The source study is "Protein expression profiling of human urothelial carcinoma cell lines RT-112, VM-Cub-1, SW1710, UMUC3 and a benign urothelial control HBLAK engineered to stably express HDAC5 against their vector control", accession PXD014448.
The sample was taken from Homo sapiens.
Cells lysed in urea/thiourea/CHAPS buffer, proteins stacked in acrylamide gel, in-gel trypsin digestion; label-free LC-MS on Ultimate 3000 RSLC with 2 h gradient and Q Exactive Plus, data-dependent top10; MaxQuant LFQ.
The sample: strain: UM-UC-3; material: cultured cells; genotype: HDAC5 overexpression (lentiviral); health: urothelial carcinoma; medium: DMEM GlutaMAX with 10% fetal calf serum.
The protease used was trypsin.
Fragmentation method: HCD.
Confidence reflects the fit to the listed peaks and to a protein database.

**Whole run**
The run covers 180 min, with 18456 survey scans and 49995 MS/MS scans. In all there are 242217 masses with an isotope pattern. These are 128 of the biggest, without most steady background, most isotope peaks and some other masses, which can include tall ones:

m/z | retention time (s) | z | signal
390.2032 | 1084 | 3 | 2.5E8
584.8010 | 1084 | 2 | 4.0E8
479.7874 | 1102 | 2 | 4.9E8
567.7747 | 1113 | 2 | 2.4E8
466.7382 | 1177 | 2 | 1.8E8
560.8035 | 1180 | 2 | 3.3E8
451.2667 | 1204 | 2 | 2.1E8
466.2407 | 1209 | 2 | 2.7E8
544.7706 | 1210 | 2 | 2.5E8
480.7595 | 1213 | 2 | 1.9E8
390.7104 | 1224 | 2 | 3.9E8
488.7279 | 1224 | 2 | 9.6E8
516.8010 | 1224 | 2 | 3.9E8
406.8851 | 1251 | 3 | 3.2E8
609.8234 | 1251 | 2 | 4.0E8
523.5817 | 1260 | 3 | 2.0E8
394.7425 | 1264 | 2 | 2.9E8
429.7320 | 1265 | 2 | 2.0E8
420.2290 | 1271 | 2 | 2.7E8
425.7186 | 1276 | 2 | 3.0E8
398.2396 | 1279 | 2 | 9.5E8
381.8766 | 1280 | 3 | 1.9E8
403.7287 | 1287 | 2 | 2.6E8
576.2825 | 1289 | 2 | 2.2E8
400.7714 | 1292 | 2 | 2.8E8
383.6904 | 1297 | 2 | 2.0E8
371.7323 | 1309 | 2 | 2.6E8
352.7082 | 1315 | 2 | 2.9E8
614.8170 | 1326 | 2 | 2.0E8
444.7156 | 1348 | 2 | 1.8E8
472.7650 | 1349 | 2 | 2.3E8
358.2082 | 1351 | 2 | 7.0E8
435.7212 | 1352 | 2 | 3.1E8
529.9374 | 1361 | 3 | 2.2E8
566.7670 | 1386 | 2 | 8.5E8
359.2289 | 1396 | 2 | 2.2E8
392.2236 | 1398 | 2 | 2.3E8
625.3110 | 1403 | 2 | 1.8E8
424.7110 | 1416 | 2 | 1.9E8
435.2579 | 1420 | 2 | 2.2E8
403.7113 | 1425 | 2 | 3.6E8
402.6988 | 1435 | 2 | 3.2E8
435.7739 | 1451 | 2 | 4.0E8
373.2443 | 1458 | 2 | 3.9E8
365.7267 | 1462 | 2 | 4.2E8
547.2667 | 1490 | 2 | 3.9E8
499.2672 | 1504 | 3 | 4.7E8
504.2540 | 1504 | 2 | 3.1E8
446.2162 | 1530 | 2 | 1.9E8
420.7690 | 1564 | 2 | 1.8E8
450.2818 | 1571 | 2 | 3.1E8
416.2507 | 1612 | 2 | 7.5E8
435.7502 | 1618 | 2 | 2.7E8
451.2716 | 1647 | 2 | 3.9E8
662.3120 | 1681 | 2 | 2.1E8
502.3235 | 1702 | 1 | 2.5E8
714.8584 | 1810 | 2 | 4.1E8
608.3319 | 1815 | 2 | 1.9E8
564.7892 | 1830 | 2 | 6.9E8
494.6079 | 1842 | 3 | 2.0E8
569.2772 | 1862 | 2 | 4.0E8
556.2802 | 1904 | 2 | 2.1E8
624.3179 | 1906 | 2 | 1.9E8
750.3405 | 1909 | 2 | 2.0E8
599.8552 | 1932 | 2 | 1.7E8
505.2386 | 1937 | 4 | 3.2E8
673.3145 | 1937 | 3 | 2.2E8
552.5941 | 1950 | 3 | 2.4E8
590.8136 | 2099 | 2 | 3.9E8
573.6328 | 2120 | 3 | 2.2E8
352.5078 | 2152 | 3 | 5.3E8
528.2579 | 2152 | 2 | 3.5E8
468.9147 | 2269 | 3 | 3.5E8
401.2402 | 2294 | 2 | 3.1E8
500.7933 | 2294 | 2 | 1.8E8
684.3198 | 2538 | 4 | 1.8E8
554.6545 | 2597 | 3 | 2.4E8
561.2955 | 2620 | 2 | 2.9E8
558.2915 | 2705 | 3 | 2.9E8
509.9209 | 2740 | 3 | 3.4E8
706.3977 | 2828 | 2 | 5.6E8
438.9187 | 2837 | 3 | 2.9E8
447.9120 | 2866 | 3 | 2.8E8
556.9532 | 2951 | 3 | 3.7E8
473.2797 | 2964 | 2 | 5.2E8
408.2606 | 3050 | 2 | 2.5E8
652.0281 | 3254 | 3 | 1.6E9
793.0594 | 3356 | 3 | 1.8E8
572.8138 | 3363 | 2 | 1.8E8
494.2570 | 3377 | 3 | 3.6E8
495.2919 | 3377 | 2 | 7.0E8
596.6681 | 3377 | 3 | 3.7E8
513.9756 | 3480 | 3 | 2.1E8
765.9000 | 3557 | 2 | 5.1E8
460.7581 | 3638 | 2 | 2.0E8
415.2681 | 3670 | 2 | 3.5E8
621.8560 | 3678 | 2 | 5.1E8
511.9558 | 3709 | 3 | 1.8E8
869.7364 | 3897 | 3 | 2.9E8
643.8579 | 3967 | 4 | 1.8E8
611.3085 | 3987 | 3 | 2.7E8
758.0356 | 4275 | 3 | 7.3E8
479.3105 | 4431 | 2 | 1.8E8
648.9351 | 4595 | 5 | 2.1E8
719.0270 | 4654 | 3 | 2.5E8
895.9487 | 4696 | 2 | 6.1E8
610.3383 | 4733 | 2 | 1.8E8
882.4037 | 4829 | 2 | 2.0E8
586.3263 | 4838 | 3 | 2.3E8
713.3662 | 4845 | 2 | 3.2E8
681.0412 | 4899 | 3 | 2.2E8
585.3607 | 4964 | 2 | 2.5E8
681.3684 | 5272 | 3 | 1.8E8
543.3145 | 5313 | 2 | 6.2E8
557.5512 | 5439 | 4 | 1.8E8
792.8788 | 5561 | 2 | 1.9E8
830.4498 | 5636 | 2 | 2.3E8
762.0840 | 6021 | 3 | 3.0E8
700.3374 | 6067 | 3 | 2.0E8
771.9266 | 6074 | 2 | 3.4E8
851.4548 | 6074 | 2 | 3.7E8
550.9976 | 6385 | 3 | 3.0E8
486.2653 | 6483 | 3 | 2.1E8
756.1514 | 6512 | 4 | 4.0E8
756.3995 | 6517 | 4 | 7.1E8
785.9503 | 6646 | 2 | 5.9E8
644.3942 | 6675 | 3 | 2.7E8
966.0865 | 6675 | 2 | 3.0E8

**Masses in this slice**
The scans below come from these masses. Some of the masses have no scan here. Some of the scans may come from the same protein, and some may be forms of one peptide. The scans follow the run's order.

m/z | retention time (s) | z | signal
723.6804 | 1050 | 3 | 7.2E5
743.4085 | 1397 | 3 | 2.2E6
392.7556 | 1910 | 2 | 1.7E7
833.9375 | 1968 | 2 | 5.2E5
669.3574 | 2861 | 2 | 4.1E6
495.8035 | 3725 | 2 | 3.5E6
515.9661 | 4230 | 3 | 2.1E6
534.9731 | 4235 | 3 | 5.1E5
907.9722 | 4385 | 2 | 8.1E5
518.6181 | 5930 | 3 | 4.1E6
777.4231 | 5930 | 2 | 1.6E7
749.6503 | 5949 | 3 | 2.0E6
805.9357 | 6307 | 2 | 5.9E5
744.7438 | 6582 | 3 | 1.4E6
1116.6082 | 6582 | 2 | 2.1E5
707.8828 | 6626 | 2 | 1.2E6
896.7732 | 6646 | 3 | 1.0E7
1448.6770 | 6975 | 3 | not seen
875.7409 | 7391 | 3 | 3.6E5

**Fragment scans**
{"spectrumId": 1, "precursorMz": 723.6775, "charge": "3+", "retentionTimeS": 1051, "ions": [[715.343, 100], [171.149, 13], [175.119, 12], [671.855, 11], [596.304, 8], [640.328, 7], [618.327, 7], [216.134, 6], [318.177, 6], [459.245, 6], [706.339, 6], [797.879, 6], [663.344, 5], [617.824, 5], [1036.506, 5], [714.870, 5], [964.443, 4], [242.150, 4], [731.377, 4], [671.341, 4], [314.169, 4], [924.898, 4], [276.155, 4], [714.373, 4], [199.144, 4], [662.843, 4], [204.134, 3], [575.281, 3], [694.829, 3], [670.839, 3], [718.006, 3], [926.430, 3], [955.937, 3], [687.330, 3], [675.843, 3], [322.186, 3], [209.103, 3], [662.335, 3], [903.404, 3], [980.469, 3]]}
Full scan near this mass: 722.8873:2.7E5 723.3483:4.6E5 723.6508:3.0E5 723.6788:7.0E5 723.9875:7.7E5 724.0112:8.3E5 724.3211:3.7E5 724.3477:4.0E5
Peak identities: 204.13 y(2) | 318.18 y(4) | 575.28 y(7) | 640.33 b(10)(2+) | 675.84 b(11)(2+) | 718.01 precursor-NH3(3+) | 797.88 b(13)(2+) | 926.43 b(16)(2+)
Peptide: RLQQQQRPEDAEDGAEGGGK
Confidence: probable, 90%
From: RNA cytosine C(5)-methyltransferase NSUN2 (NSUN2, Q08J23)

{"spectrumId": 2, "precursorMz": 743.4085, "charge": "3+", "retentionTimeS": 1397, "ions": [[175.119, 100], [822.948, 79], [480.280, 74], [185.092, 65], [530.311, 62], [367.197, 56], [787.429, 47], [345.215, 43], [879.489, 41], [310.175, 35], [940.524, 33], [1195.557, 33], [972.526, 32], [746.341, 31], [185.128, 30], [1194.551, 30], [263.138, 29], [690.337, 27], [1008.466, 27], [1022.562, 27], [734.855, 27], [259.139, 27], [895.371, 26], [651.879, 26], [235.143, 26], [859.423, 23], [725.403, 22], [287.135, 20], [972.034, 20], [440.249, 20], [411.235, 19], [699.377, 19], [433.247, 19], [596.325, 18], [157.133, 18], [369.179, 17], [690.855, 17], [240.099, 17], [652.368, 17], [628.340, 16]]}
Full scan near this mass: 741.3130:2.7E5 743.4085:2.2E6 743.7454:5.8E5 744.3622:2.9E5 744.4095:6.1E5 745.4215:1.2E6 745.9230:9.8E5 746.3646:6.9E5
Peak identities: 157.13 a(2) | 175.12 y(1) | 185.13 b(2) | 287.14 int TGQ | 530.31 y(9)(2+) | 787.43 y(14)(2+) | 822.95 y(15)(2+) | 879.49 y(16)(2+) | 972.03 y(18)(2+) | 1022.56 y(19)(2+)
Peptide: IATGQIAGVDKDGRPLQPHVR
Confidence: probable, 90%
From: Echinoderm microtubule-associated protein-like 4 (EML4, Q9HC35)

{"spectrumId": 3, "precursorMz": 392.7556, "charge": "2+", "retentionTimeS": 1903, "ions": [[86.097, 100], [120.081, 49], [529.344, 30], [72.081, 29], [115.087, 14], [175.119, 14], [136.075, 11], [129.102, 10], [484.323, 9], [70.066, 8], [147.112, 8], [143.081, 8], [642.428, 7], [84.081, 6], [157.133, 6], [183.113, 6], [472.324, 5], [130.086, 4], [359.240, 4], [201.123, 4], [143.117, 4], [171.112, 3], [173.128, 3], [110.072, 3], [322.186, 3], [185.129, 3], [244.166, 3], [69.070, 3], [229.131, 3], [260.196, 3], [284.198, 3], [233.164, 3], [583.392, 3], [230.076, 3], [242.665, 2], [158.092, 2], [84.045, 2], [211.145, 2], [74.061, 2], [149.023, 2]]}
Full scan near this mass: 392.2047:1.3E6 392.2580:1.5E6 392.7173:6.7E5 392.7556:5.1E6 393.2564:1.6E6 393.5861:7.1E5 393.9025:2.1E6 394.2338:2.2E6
Peak identities: 86.10 immonium L/I | 115.09 a(2) | 143.08 b(2) | 143.12 int IG-CO | 157.13 int AI-CO | 158.09 y(1)-NH3 | 171.11 int IG | 175.12 y(1) | 185.13 int AI | 229.13 y(2)-NH3 | 284.20 int IGL | 359.24 y(3) | 472.32 y(4) | 529.34 y(5) | 642.43 y(6)
Peptide: AAIGLLAR
Confidence: secure, 99%
From: Adenine phosphoribosyltransferase (APRT, P07741)

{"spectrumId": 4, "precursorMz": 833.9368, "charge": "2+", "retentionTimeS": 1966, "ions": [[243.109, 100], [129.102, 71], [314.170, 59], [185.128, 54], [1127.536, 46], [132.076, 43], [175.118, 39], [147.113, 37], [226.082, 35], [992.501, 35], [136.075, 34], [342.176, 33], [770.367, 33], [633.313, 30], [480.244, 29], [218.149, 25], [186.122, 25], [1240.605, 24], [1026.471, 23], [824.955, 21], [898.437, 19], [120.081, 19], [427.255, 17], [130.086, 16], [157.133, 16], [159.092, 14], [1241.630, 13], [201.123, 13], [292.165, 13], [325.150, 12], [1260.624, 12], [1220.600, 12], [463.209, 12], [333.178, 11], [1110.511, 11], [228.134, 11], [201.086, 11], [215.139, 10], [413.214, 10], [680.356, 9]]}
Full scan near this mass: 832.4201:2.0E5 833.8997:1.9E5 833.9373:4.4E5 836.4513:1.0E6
Peak identities: 157.13 a(2) | 175.12 y(1) | 185.13 b(2) | 314.17 b(3) | 427.26 b(4) | 463.21 y(3) | 633.31 y(5) | 770.37 y(6) | 898.44 y(7) | 1026.47 y(8) | 1110.51 y(9)-NH3 | 1127.54 y(9) | 1240.61 y(10)
Peptide: LAELLTQQHGLQC[Carbamidomethyl]R
Confidence: secure, 99%
From: Nucleolar protein 6 (NOL6, Q9H6R4)

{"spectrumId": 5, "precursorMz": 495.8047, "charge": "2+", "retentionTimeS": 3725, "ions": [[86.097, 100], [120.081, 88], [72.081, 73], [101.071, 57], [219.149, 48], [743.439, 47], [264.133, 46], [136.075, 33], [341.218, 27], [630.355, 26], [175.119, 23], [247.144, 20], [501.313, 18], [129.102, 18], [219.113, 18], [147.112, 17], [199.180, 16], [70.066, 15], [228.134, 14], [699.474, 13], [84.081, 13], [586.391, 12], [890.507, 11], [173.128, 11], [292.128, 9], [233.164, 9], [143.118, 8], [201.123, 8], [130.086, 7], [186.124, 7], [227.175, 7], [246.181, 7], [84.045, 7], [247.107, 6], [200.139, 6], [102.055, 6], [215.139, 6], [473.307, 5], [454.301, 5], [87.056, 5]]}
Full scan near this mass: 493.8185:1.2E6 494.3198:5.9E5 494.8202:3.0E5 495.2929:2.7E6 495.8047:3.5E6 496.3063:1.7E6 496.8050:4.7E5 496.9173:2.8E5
Peak identities: 72.08 immonium V | 84.08 immonium K-NH3 | 86.10 immonium L/I | 87.06 immonium N | 101.07 a(1) | 129.10 y(1)-H2O | 130.09 y(1)-NH3 | 136.08 immonium Y | 147.11 y(1) | 199.18 int IL-CO | 200.14 int LN-CO | 227.18 int IL | 228.13 int LN | 246.18 y(2) | 264.13 a(2) | 292.13 b(2) | 341.22 int ILN | 454.30 int ILNL | 473.31 y(4) | 586.39 y(5) | 699.47 y(6)
Peptide: [Carbamidomethyl]-AYILNLVK
Confidence: favoured, 70%
From: T-complex protein 1 subunit delta (CCT4, P50991), if the peptide is right

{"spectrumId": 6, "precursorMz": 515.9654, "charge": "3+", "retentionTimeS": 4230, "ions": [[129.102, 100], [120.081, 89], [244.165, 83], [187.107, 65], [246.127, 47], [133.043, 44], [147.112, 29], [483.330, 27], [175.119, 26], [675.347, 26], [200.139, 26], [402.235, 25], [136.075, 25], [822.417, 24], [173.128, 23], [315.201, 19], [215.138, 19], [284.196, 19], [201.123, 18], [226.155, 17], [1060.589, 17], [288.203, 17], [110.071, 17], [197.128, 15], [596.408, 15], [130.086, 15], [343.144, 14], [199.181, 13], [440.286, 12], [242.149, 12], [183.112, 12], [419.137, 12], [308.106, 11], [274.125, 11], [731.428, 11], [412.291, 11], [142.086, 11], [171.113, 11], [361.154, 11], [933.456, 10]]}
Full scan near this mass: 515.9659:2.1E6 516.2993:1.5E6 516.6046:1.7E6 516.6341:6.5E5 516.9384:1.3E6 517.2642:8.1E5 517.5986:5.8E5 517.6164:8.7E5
Peak identities: 120.08 immonium F | 129.10 y(1)-H2O | 130.09 y(1)-NH3 | 133.04 immonium C(cam) | 147.11 y(1) | 183.11 b(2)-NH3 | 200.14 b(2) | 226.16 y(2)-H2O | 244.17 y(2) | 284.20 int IGL | 315.20 y(3) | 343.14 int C[Carbamidomethyl]LS-H2O | 361.15 int C[Carbamidomethyl]LS | 402.24 y(4) | 412.29 int KIGL | 483.33 b(5) | 596.41 b(6) | 675.35 y(6) | 822.42 y(7) | 933.46 y(8)-NH3
Peptide: AKIGLIQFC[Carbamidomethyl]LSAPK
Confidence: secure, 99%
From: T-complex protein 1 subunit delta (CCT4, P50991)

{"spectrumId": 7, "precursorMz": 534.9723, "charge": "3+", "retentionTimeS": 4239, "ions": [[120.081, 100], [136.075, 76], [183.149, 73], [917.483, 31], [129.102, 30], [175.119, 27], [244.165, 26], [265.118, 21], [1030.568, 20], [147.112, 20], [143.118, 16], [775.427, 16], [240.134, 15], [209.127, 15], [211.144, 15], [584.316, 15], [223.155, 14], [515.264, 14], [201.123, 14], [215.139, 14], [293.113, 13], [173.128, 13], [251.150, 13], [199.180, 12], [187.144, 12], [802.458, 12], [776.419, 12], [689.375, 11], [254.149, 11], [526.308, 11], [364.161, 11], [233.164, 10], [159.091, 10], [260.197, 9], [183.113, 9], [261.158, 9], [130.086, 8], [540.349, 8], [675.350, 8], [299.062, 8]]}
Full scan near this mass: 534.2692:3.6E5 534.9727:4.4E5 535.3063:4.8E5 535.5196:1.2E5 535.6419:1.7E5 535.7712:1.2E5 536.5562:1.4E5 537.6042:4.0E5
Peak identities: 120.08 b(2)-H2O(2+) | 129.10 y(1)-H2O | 130.09 y(1)-NH3 | 147.11 y(1) | 240.13 b(2)-NH3 | 244.17 y(2) | 540.35 b(5) | 675.35 y(6)
Peptide: [Carbamidomethyl]-AKIGLIQFC[Carbamidomethyl]LSAPK
Confidence: outside chance, 30%
From: T-complex protein 1 subunit delta (CCT4, P50991), if the peptide is right

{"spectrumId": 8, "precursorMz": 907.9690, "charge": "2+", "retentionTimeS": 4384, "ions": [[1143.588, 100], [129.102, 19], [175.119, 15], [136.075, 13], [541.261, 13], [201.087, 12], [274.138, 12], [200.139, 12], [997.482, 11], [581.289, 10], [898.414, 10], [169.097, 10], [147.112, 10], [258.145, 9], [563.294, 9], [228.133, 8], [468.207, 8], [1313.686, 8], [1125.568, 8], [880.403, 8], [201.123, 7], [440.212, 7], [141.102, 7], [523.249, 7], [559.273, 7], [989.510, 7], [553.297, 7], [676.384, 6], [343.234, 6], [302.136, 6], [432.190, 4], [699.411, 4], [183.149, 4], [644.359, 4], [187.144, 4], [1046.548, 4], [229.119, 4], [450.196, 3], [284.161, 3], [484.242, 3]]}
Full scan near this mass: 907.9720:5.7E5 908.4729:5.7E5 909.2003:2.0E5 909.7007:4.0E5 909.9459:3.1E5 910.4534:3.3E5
Peak identities: 129.10 y(1)-H2O | 147.11 y(1) | 201.09 b(2) | 201.12 int SL | 229.12 int EV | 258.15 int SLG | 274.14 a(3) | 302.14 b(3) | 468.21 int PGPSE | 484.24 b(5)-H2O | 541.26 b(6)-H2O | 559.27 b(6) | 563.29 y(5) | 581.29 int PGPSEI | 676.38 y(6) | 989.51 y(9) | 1046.55 y(10) | 1125.57 y(11)-H2O | 1143.59 y(11) | 1313.69 y(13)
Peptide: AETSLGIPGPSEISTEVK
Confidence: secure, 99%
From: Protein FAM114A2 (FAM114A2, Q9NRY5)

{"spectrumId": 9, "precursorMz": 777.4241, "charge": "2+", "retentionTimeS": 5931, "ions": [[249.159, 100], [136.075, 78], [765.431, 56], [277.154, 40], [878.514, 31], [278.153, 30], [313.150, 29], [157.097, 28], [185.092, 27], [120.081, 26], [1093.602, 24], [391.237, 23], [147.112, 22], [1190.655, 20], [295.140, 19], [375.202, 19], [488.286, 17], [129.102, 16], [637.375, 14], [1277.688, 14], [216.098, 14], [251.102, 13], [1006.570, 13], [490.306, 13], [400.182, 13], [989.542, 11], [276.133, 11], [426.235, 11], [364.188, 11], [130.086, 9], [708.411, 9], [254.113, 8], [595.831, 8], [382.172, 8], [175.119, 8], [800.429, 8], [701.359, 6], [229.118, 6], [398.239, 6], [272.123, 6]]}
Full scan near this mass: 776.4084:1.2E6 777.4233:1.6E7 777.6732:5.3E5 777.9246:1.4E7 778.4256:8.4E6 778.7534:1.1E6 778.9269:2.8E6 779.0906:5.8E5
Peak identities: 120.08 immonium F | 129.10 y(1)-H2O | 130.09 y(1)-NH3 | 136.08 immonium Y | 147.11 y(1) | 157.10 int SP-CO | 185.09 int SP | 216.10 int SQ | 249.16 a(2) | 251.10 int YS | 254.11 int SPS-H2O | 272.12 int SPS | 276.13 int GAF | 277.15 b(2) | 278.15 y(2) | 295.14 int PSQ-H2O | 313.15 int PSQ | 364.19 b(3) | 375.20 int GAFV | 391.24 y(3) | 400.18 int SPSQ | 426.24 int PSQI | 490.31 y(4) | 595.83 y(11)(2+) | 637.38 y(5) | 708.41 y(6) | 765.43 y(7) | 878.51 y(8) | 989.54 y(9)-NH3 | 1006.57 y(9) | 1093.60 y(10) | 1190.66 y(11) | 1277.69 y(12)
Peptide: LYSPSQIGAFVLMK
Confidence: secure, 99%
From: Stress-70 protein, mitochondrial (HSPA9, P38646)

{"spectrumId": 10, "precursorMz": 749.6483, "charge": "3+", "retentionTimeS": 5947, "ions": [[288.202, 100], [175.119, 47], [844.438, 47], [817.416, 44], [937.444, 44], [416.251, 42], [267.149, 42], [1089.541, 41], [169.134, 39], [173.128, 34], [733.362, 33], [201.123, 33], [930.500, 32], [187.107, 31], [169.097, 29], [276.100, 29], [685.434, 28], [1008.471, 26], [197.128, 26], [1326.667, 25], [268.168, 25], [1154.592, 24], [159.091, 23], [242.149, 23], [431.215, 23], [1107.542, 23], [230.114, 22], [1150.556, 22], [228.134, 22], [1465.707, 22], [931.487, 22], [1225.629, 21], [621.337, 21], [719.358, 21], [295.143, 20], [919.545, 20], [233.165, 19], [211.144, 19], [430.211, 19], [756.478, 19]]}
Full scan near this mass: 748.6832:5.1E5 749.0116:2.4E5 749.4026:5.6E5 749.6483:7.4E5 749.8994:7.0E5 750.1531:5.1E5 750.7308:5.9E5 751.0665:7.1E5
Peak identities: none
Peptide: no confident match

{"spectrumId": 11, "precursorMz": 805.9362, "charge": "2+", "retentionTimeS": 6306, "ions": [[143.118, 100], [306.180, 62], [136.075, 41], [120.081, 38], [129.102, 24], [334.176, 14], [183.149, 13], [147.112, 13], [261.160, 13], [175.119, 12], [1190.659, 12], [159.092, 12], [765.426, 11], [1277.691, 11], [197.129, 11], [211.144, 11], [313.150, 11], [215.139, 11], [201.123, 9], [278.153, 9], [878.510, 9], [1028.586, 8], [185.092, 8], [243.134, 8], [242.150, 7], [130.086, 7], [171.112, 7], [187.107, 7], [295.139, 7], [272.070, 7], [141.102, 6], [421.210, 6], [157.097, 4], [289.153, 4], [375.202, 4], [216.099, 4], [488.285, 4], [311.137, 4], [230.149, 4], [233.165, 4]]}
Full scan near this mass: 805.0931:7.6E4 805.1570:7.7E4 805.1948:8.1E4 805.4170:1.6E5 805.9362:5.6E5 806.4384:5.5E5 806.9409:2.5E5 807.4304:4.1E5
Relative to scan 9, this peptide measures about 57.02 Da heavier. The peaks in common include that scan's y(1), y(2), y(7), y(8), y(11) and y(12). Moved by the same mass: that scan's b(2) to 334.18, b(3) to 421.21.
Peak identities: 120.08 immonium F | 129.10 y(1)-H2O | 130.09 y(1)-NH3 | 136.08 immonium Y | 143.12 a(1) | 147.11 y(1) | 157.10 int SP-CO | 171.11 b(1) | 185.09 int SP | 216.10 int SQ | 242.15 int QI | 278.15 y(2) | 295.14 int PSQ-H2O | 306.18 a(2) | 313.15 int PSQ | 334.18 b(2) | 375.20 int GAFV | 421.21 b(3) | 765.43 y(7) | 878.51 y(8) | 1190.66 y(11) | 1277.69 y(12)
Peptide: [Carbamidomethyl]-LYSPSQIGAFVLMK
Confidence: probable, 90%
From: Stress-70 protein, mitochondrial (HSPA9, P38646)

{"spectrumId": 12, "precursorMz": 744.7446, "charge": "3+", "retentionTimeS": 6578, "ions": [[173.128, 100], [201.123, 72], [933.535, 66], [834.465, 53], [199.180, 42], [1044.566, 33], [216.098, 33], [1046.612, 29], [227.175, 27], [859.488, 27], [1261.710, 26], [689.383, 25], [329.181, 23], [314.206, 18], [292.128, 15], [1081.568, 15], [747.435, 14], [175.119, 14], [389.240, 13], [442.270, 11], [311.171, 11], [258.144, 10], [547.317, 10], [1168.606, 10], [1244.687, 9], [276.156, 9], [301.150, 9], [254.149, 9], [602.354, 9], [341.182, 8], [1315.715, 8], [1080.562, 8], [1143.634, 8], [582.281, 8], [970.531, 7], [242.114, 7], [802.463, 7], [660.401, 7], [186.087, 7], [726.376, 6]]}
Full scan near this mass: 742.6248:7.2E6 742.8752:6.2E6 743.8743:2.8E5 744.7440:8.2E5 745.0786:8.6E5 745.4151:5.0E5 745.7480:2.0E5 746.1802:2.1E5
Peak identities: 173.13 a(2) | 186.09 int GQ | 201.12 b(2) | 258.14 y(2)-H2O | 276.16 y(2) | 301.15 int SNV | 314.21 b(3) | 329.18 int ATVG | 389.24 y(3) | 602.35 y(5) | 689.38 y(6) | 802.46 y(7) | 859.49 y(8) | 970.53 b(11)-H2O | 1044.57 y(10) | 1143.63 y(11) | 1244.69 y(12) | 1315.72 y(13)
Peptide: SILSSASATVATVGQGISNVIEK
Confidence: secure, 99%
From: Protein FAM114A2 (FAM114A2, Q9NRY5)
Likely interfering peptide: LISQIVSSITASLR (2+, m/z 744.44): 175.12 y(1) | 227.18 b(2) | 547.32 y(5) | 660.40 y(6) | 747.44 y(7) | 834.47 y(8) | 933.54 y(9) | 1046.61 y(10) | 1261.71 y(12)

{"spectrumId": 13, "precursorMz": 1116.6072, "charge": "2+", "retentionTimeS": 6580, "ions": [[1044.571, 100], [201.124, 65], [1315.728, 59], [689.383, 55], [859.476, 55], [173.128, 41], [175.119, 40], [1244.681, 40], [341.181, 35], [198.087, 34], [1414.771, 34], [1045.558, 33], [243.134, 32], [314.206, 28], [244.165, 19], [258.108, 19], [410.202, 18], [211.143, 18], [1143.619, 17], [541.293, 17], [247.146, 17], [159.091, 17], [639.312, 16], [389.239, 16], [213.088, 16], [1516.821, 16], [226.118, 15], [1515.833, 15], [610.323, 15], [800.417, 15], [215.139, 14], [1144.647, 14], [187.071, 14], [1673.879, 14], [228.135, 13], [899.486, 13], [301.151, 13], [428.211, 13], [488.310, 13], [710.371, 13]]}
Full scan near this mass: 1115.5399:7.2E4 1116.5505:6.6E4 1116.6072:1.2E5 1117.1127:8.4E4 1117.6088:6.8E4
The same neutral mass as scan 12, at another charge and at about the same time. The peaks in common include scan 12's b(3), y(3), y(6), y(8), y(10), y(11), y(12) and y(13).
Peak identities: 173.13 a(2) | 201.12 b(2) | 215.14 int IE-CO | 243.13 int IE | 301.15 int SNV | 314.21 b(3) | 389.24 y(3) | 488.31 y(4) | 541.29 b(6)-H2O | 689.38 y(6) | 800.42 b(9)-H2O | 859.48 y(8) | 899.49 b(10)-H2O | 1044.57 y(10) | 1143.62 y(11) | 1244.68 y(12) | 1315.73 y(13) | 1414.77 y(14) | 1515.83 y(15) | 1673.88 y(17)
Peptide: SILSSASATVATVGQGISNVIEK
Confidence: secure, 99%
From: Protein FAM114A2 (FAM114A2, Q9NRY5)

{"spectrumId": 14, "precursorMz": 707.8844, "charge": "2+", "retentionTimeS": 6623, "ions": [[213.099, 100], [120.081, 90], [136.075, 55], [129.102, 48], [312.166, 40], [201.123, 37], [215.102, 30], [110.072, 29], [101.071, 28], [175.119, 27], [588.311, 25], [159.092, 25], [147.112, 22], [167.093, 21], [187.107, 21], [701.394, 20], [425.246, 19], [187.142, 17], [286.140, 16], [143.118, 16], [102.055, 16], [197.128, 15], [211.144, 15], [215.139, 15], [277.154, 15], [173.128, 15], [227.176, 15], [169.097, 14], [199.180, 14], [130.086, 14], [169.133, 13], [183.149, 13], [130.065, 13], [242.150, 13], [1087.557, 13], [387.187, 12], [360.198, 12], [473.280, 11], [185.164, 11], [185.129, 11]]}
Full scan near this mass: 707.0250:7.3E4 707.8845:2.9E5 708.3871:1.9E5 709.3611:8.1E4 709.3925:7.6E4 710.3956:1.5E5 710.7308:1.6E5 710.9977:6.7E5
Peak identities: 110.07 immonium H | 136.08 immonium Y | 187.11 a(2) | 213.10 y(1) | 215.10 b(2) | 286.14 int DIG | 312.17 y(2) | 387.19 int IGDT | 425.25 y(3) | 588.31 y(4) | 701.39 y(5) | 1087.56 y(9)
Peptide: VDIGDTIIYLVH[Carbamidomethyl]
Confidence: probable, 90%
From: Leucine--tRNA ligase, cytoplasmic (LARS1, Q9P2J5)

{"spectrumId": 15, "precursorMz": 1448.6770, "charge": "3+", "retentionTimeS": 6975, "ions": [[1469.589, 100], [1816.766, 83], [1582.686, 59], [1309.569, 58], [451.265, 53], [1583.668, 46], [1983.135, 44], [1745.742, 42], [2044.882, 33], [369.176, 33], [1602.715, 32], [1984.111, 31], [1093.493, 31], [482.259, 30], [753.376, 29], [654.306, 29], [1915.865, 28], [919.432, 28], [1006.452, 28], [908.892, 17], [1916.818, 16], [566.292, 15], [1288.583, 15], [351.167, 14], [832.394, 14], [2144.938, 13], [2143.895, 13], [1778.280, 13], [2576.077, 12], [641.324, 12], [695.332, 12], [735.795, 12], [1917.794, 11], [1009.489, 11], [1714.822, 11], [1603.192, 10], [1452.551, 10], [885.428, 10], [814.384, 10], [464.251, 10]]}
Peak identities: 369.18 b(4)-H2O | 451.27 y(3) | 482.26 b(5)-H2O | 566.29 y(4) | 654.31 b(7)-H2O | 695.33 y(5) | 753.38 b(8)-H2O | 814.38 y(6)-H2O | 832.39 y(6) | 908.89 y(15)(2+) | 919.43 y(7) | 1006.45 y(8) | 1009.49 b(10)-H2O | 1093.49 y(9) | 1309.57 y(11) | 1452.55 y(12)-NH3 | 1469.59 y(12) | 1582.69 y(13) | 1745.74 y(14) | 1778.28 y(31)-NH3(2+) | 1816.77 y(15) | 1915.87 y(16) | 2044.88 y(17)
Peptide: ELGSIDGVQQISLEDALSSQEVEVAYIC[Carbamidomethyl]SESSSHEDYIR picked at isotope +1
Confidence: uncertain, 50%
Lower-ranked matches: ELGSIDGVQQISLEDALSSQ[Deamidated]EVEVAYIC[Carbamidomethyl]SESSSHEDYIR - outside chance, 30%
From: Biliverdin reductase A (BLVRA, P53004), if the peptide is right

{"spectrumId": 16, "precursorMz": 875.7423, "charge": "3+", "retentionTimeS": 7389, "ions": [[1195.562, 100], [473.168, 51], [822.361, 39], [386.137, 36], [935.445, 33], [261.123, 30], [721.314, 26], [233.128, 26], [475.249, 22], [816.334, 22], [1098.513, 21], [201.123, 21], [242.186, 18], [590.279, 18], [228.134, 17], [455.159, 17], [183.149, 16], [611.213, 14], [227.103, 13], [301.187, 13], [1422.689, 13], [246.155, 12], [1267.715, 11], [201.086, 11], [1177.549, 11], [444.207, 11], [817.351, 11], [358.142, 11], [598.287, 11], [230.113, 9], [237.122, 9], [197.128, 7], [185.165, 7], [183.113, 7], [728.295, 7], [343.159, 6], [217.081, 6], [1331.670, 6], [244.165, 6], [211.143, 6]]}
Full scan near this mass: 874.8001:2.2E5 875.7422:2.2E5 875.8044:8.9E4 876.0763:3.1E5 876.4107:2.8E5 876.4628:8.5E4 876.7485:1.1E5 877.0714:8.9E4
Peak identities: 183.11 int LS-H2O | 183.15 int LP-CO | 201.12 int LS | 211.14 int LP | 217.08 int TD | 228.13 int VQ | 230.11 int QT | 233.13 int PY-CO | 244.17 y(2) | 261.12 int PY | 301.19 y(3) | 343.16 int DIN | 358.14 a(3) | 386.14 b(3) | 444.21 int VQTD | 455.16 b(4)-H2O | 473.17 b(4) | 475.25 y(5) | 590.28 y(6) | 598.29 y(11)(2+) | 721.31 y(7) | 728.30 b(7)-H2O | 822.36 y(8) | 935.45 y(9) | 1098.51 y(10) | 1177.55 y(11)-H2O | 1195.56 y(11) | 1422.69 y(13)
Peptide: C[Pyro-carbamidomethyl]ELSSSVQTDINLPYLTMDSSGPK
Confidence: favoured, 70%
From: Stress-70 protein, mitochondrial (HSPA9, P38646), if the peptide is right

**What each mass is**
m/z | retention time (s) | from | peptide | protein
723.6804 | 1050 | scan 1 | RLQQQQRPEDAEDGAEGGGK | NSUN2
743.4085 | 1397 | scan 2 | IATGQIAGVDKDGRPLQPHVR | EML4
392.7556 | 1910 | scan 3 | AAIGLLAR | APRT
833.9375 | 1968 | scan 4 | LAELLTQQHGLQC[Carbamidomethyl]R | NOL6
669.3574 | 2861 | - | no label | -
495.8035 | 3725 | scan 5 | [Carbamidomethyl]-AYILNLVK (uncertain) | CCT4, if the peptide is right
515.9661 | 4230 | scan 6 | AKIGLIQFC[Carbamidomethyl]LSAPK | CCT4
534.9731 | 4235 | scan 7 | [Carbamidomethyl]-AKIGLIQFC[Carbamidomethyl]LSAPK (only a guess) | CCT4, if the peptide is right
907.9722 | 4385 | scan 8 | AETSLGIPGPSEISTEVK | FAM114A2
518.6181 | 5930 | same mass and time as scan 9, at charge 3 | LYSPSQIGAFVLMK | HSPA9
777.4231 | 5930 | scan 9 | LYSPSQIGAFVLMK | HSPA9
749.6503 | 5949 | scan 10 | no label | -
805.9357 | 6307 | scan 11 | [Carbamidomethyl]-LYSPSQIGAFVLMK | HSPA9
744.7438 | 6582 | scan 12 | SILSSASATVATVGQGISNVIEK | FAM114A2
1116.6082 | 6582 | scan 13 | SILSSASATVATVGQGISNVIEK | FAM114A2
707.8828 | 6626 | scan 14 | VDIGDTIIYLVH[Carbamidomethyl] | LARS1
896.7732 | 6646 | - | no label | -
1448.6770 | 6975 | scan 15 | ELGSIDGVQQISLEDALSSQEVEVAYIC[Carbamidomethyl]SESSSHEDYIR picked at isotope +1 (only a guess) | BLVRA, if the peptide is right
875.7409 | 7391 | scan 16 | C[Pyro-carbamidomethyl]ELSSSVQTDINLPYLTMDSSGPK (uncertain) | HSPA9, if the peptide is right

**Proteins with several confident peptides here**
- Scans 8, 12 and 13: 2 peptides of Protein FAM114A2 (FAM114A2, Q9NRY5). These scans cover residues 91-131 of its 505 residues.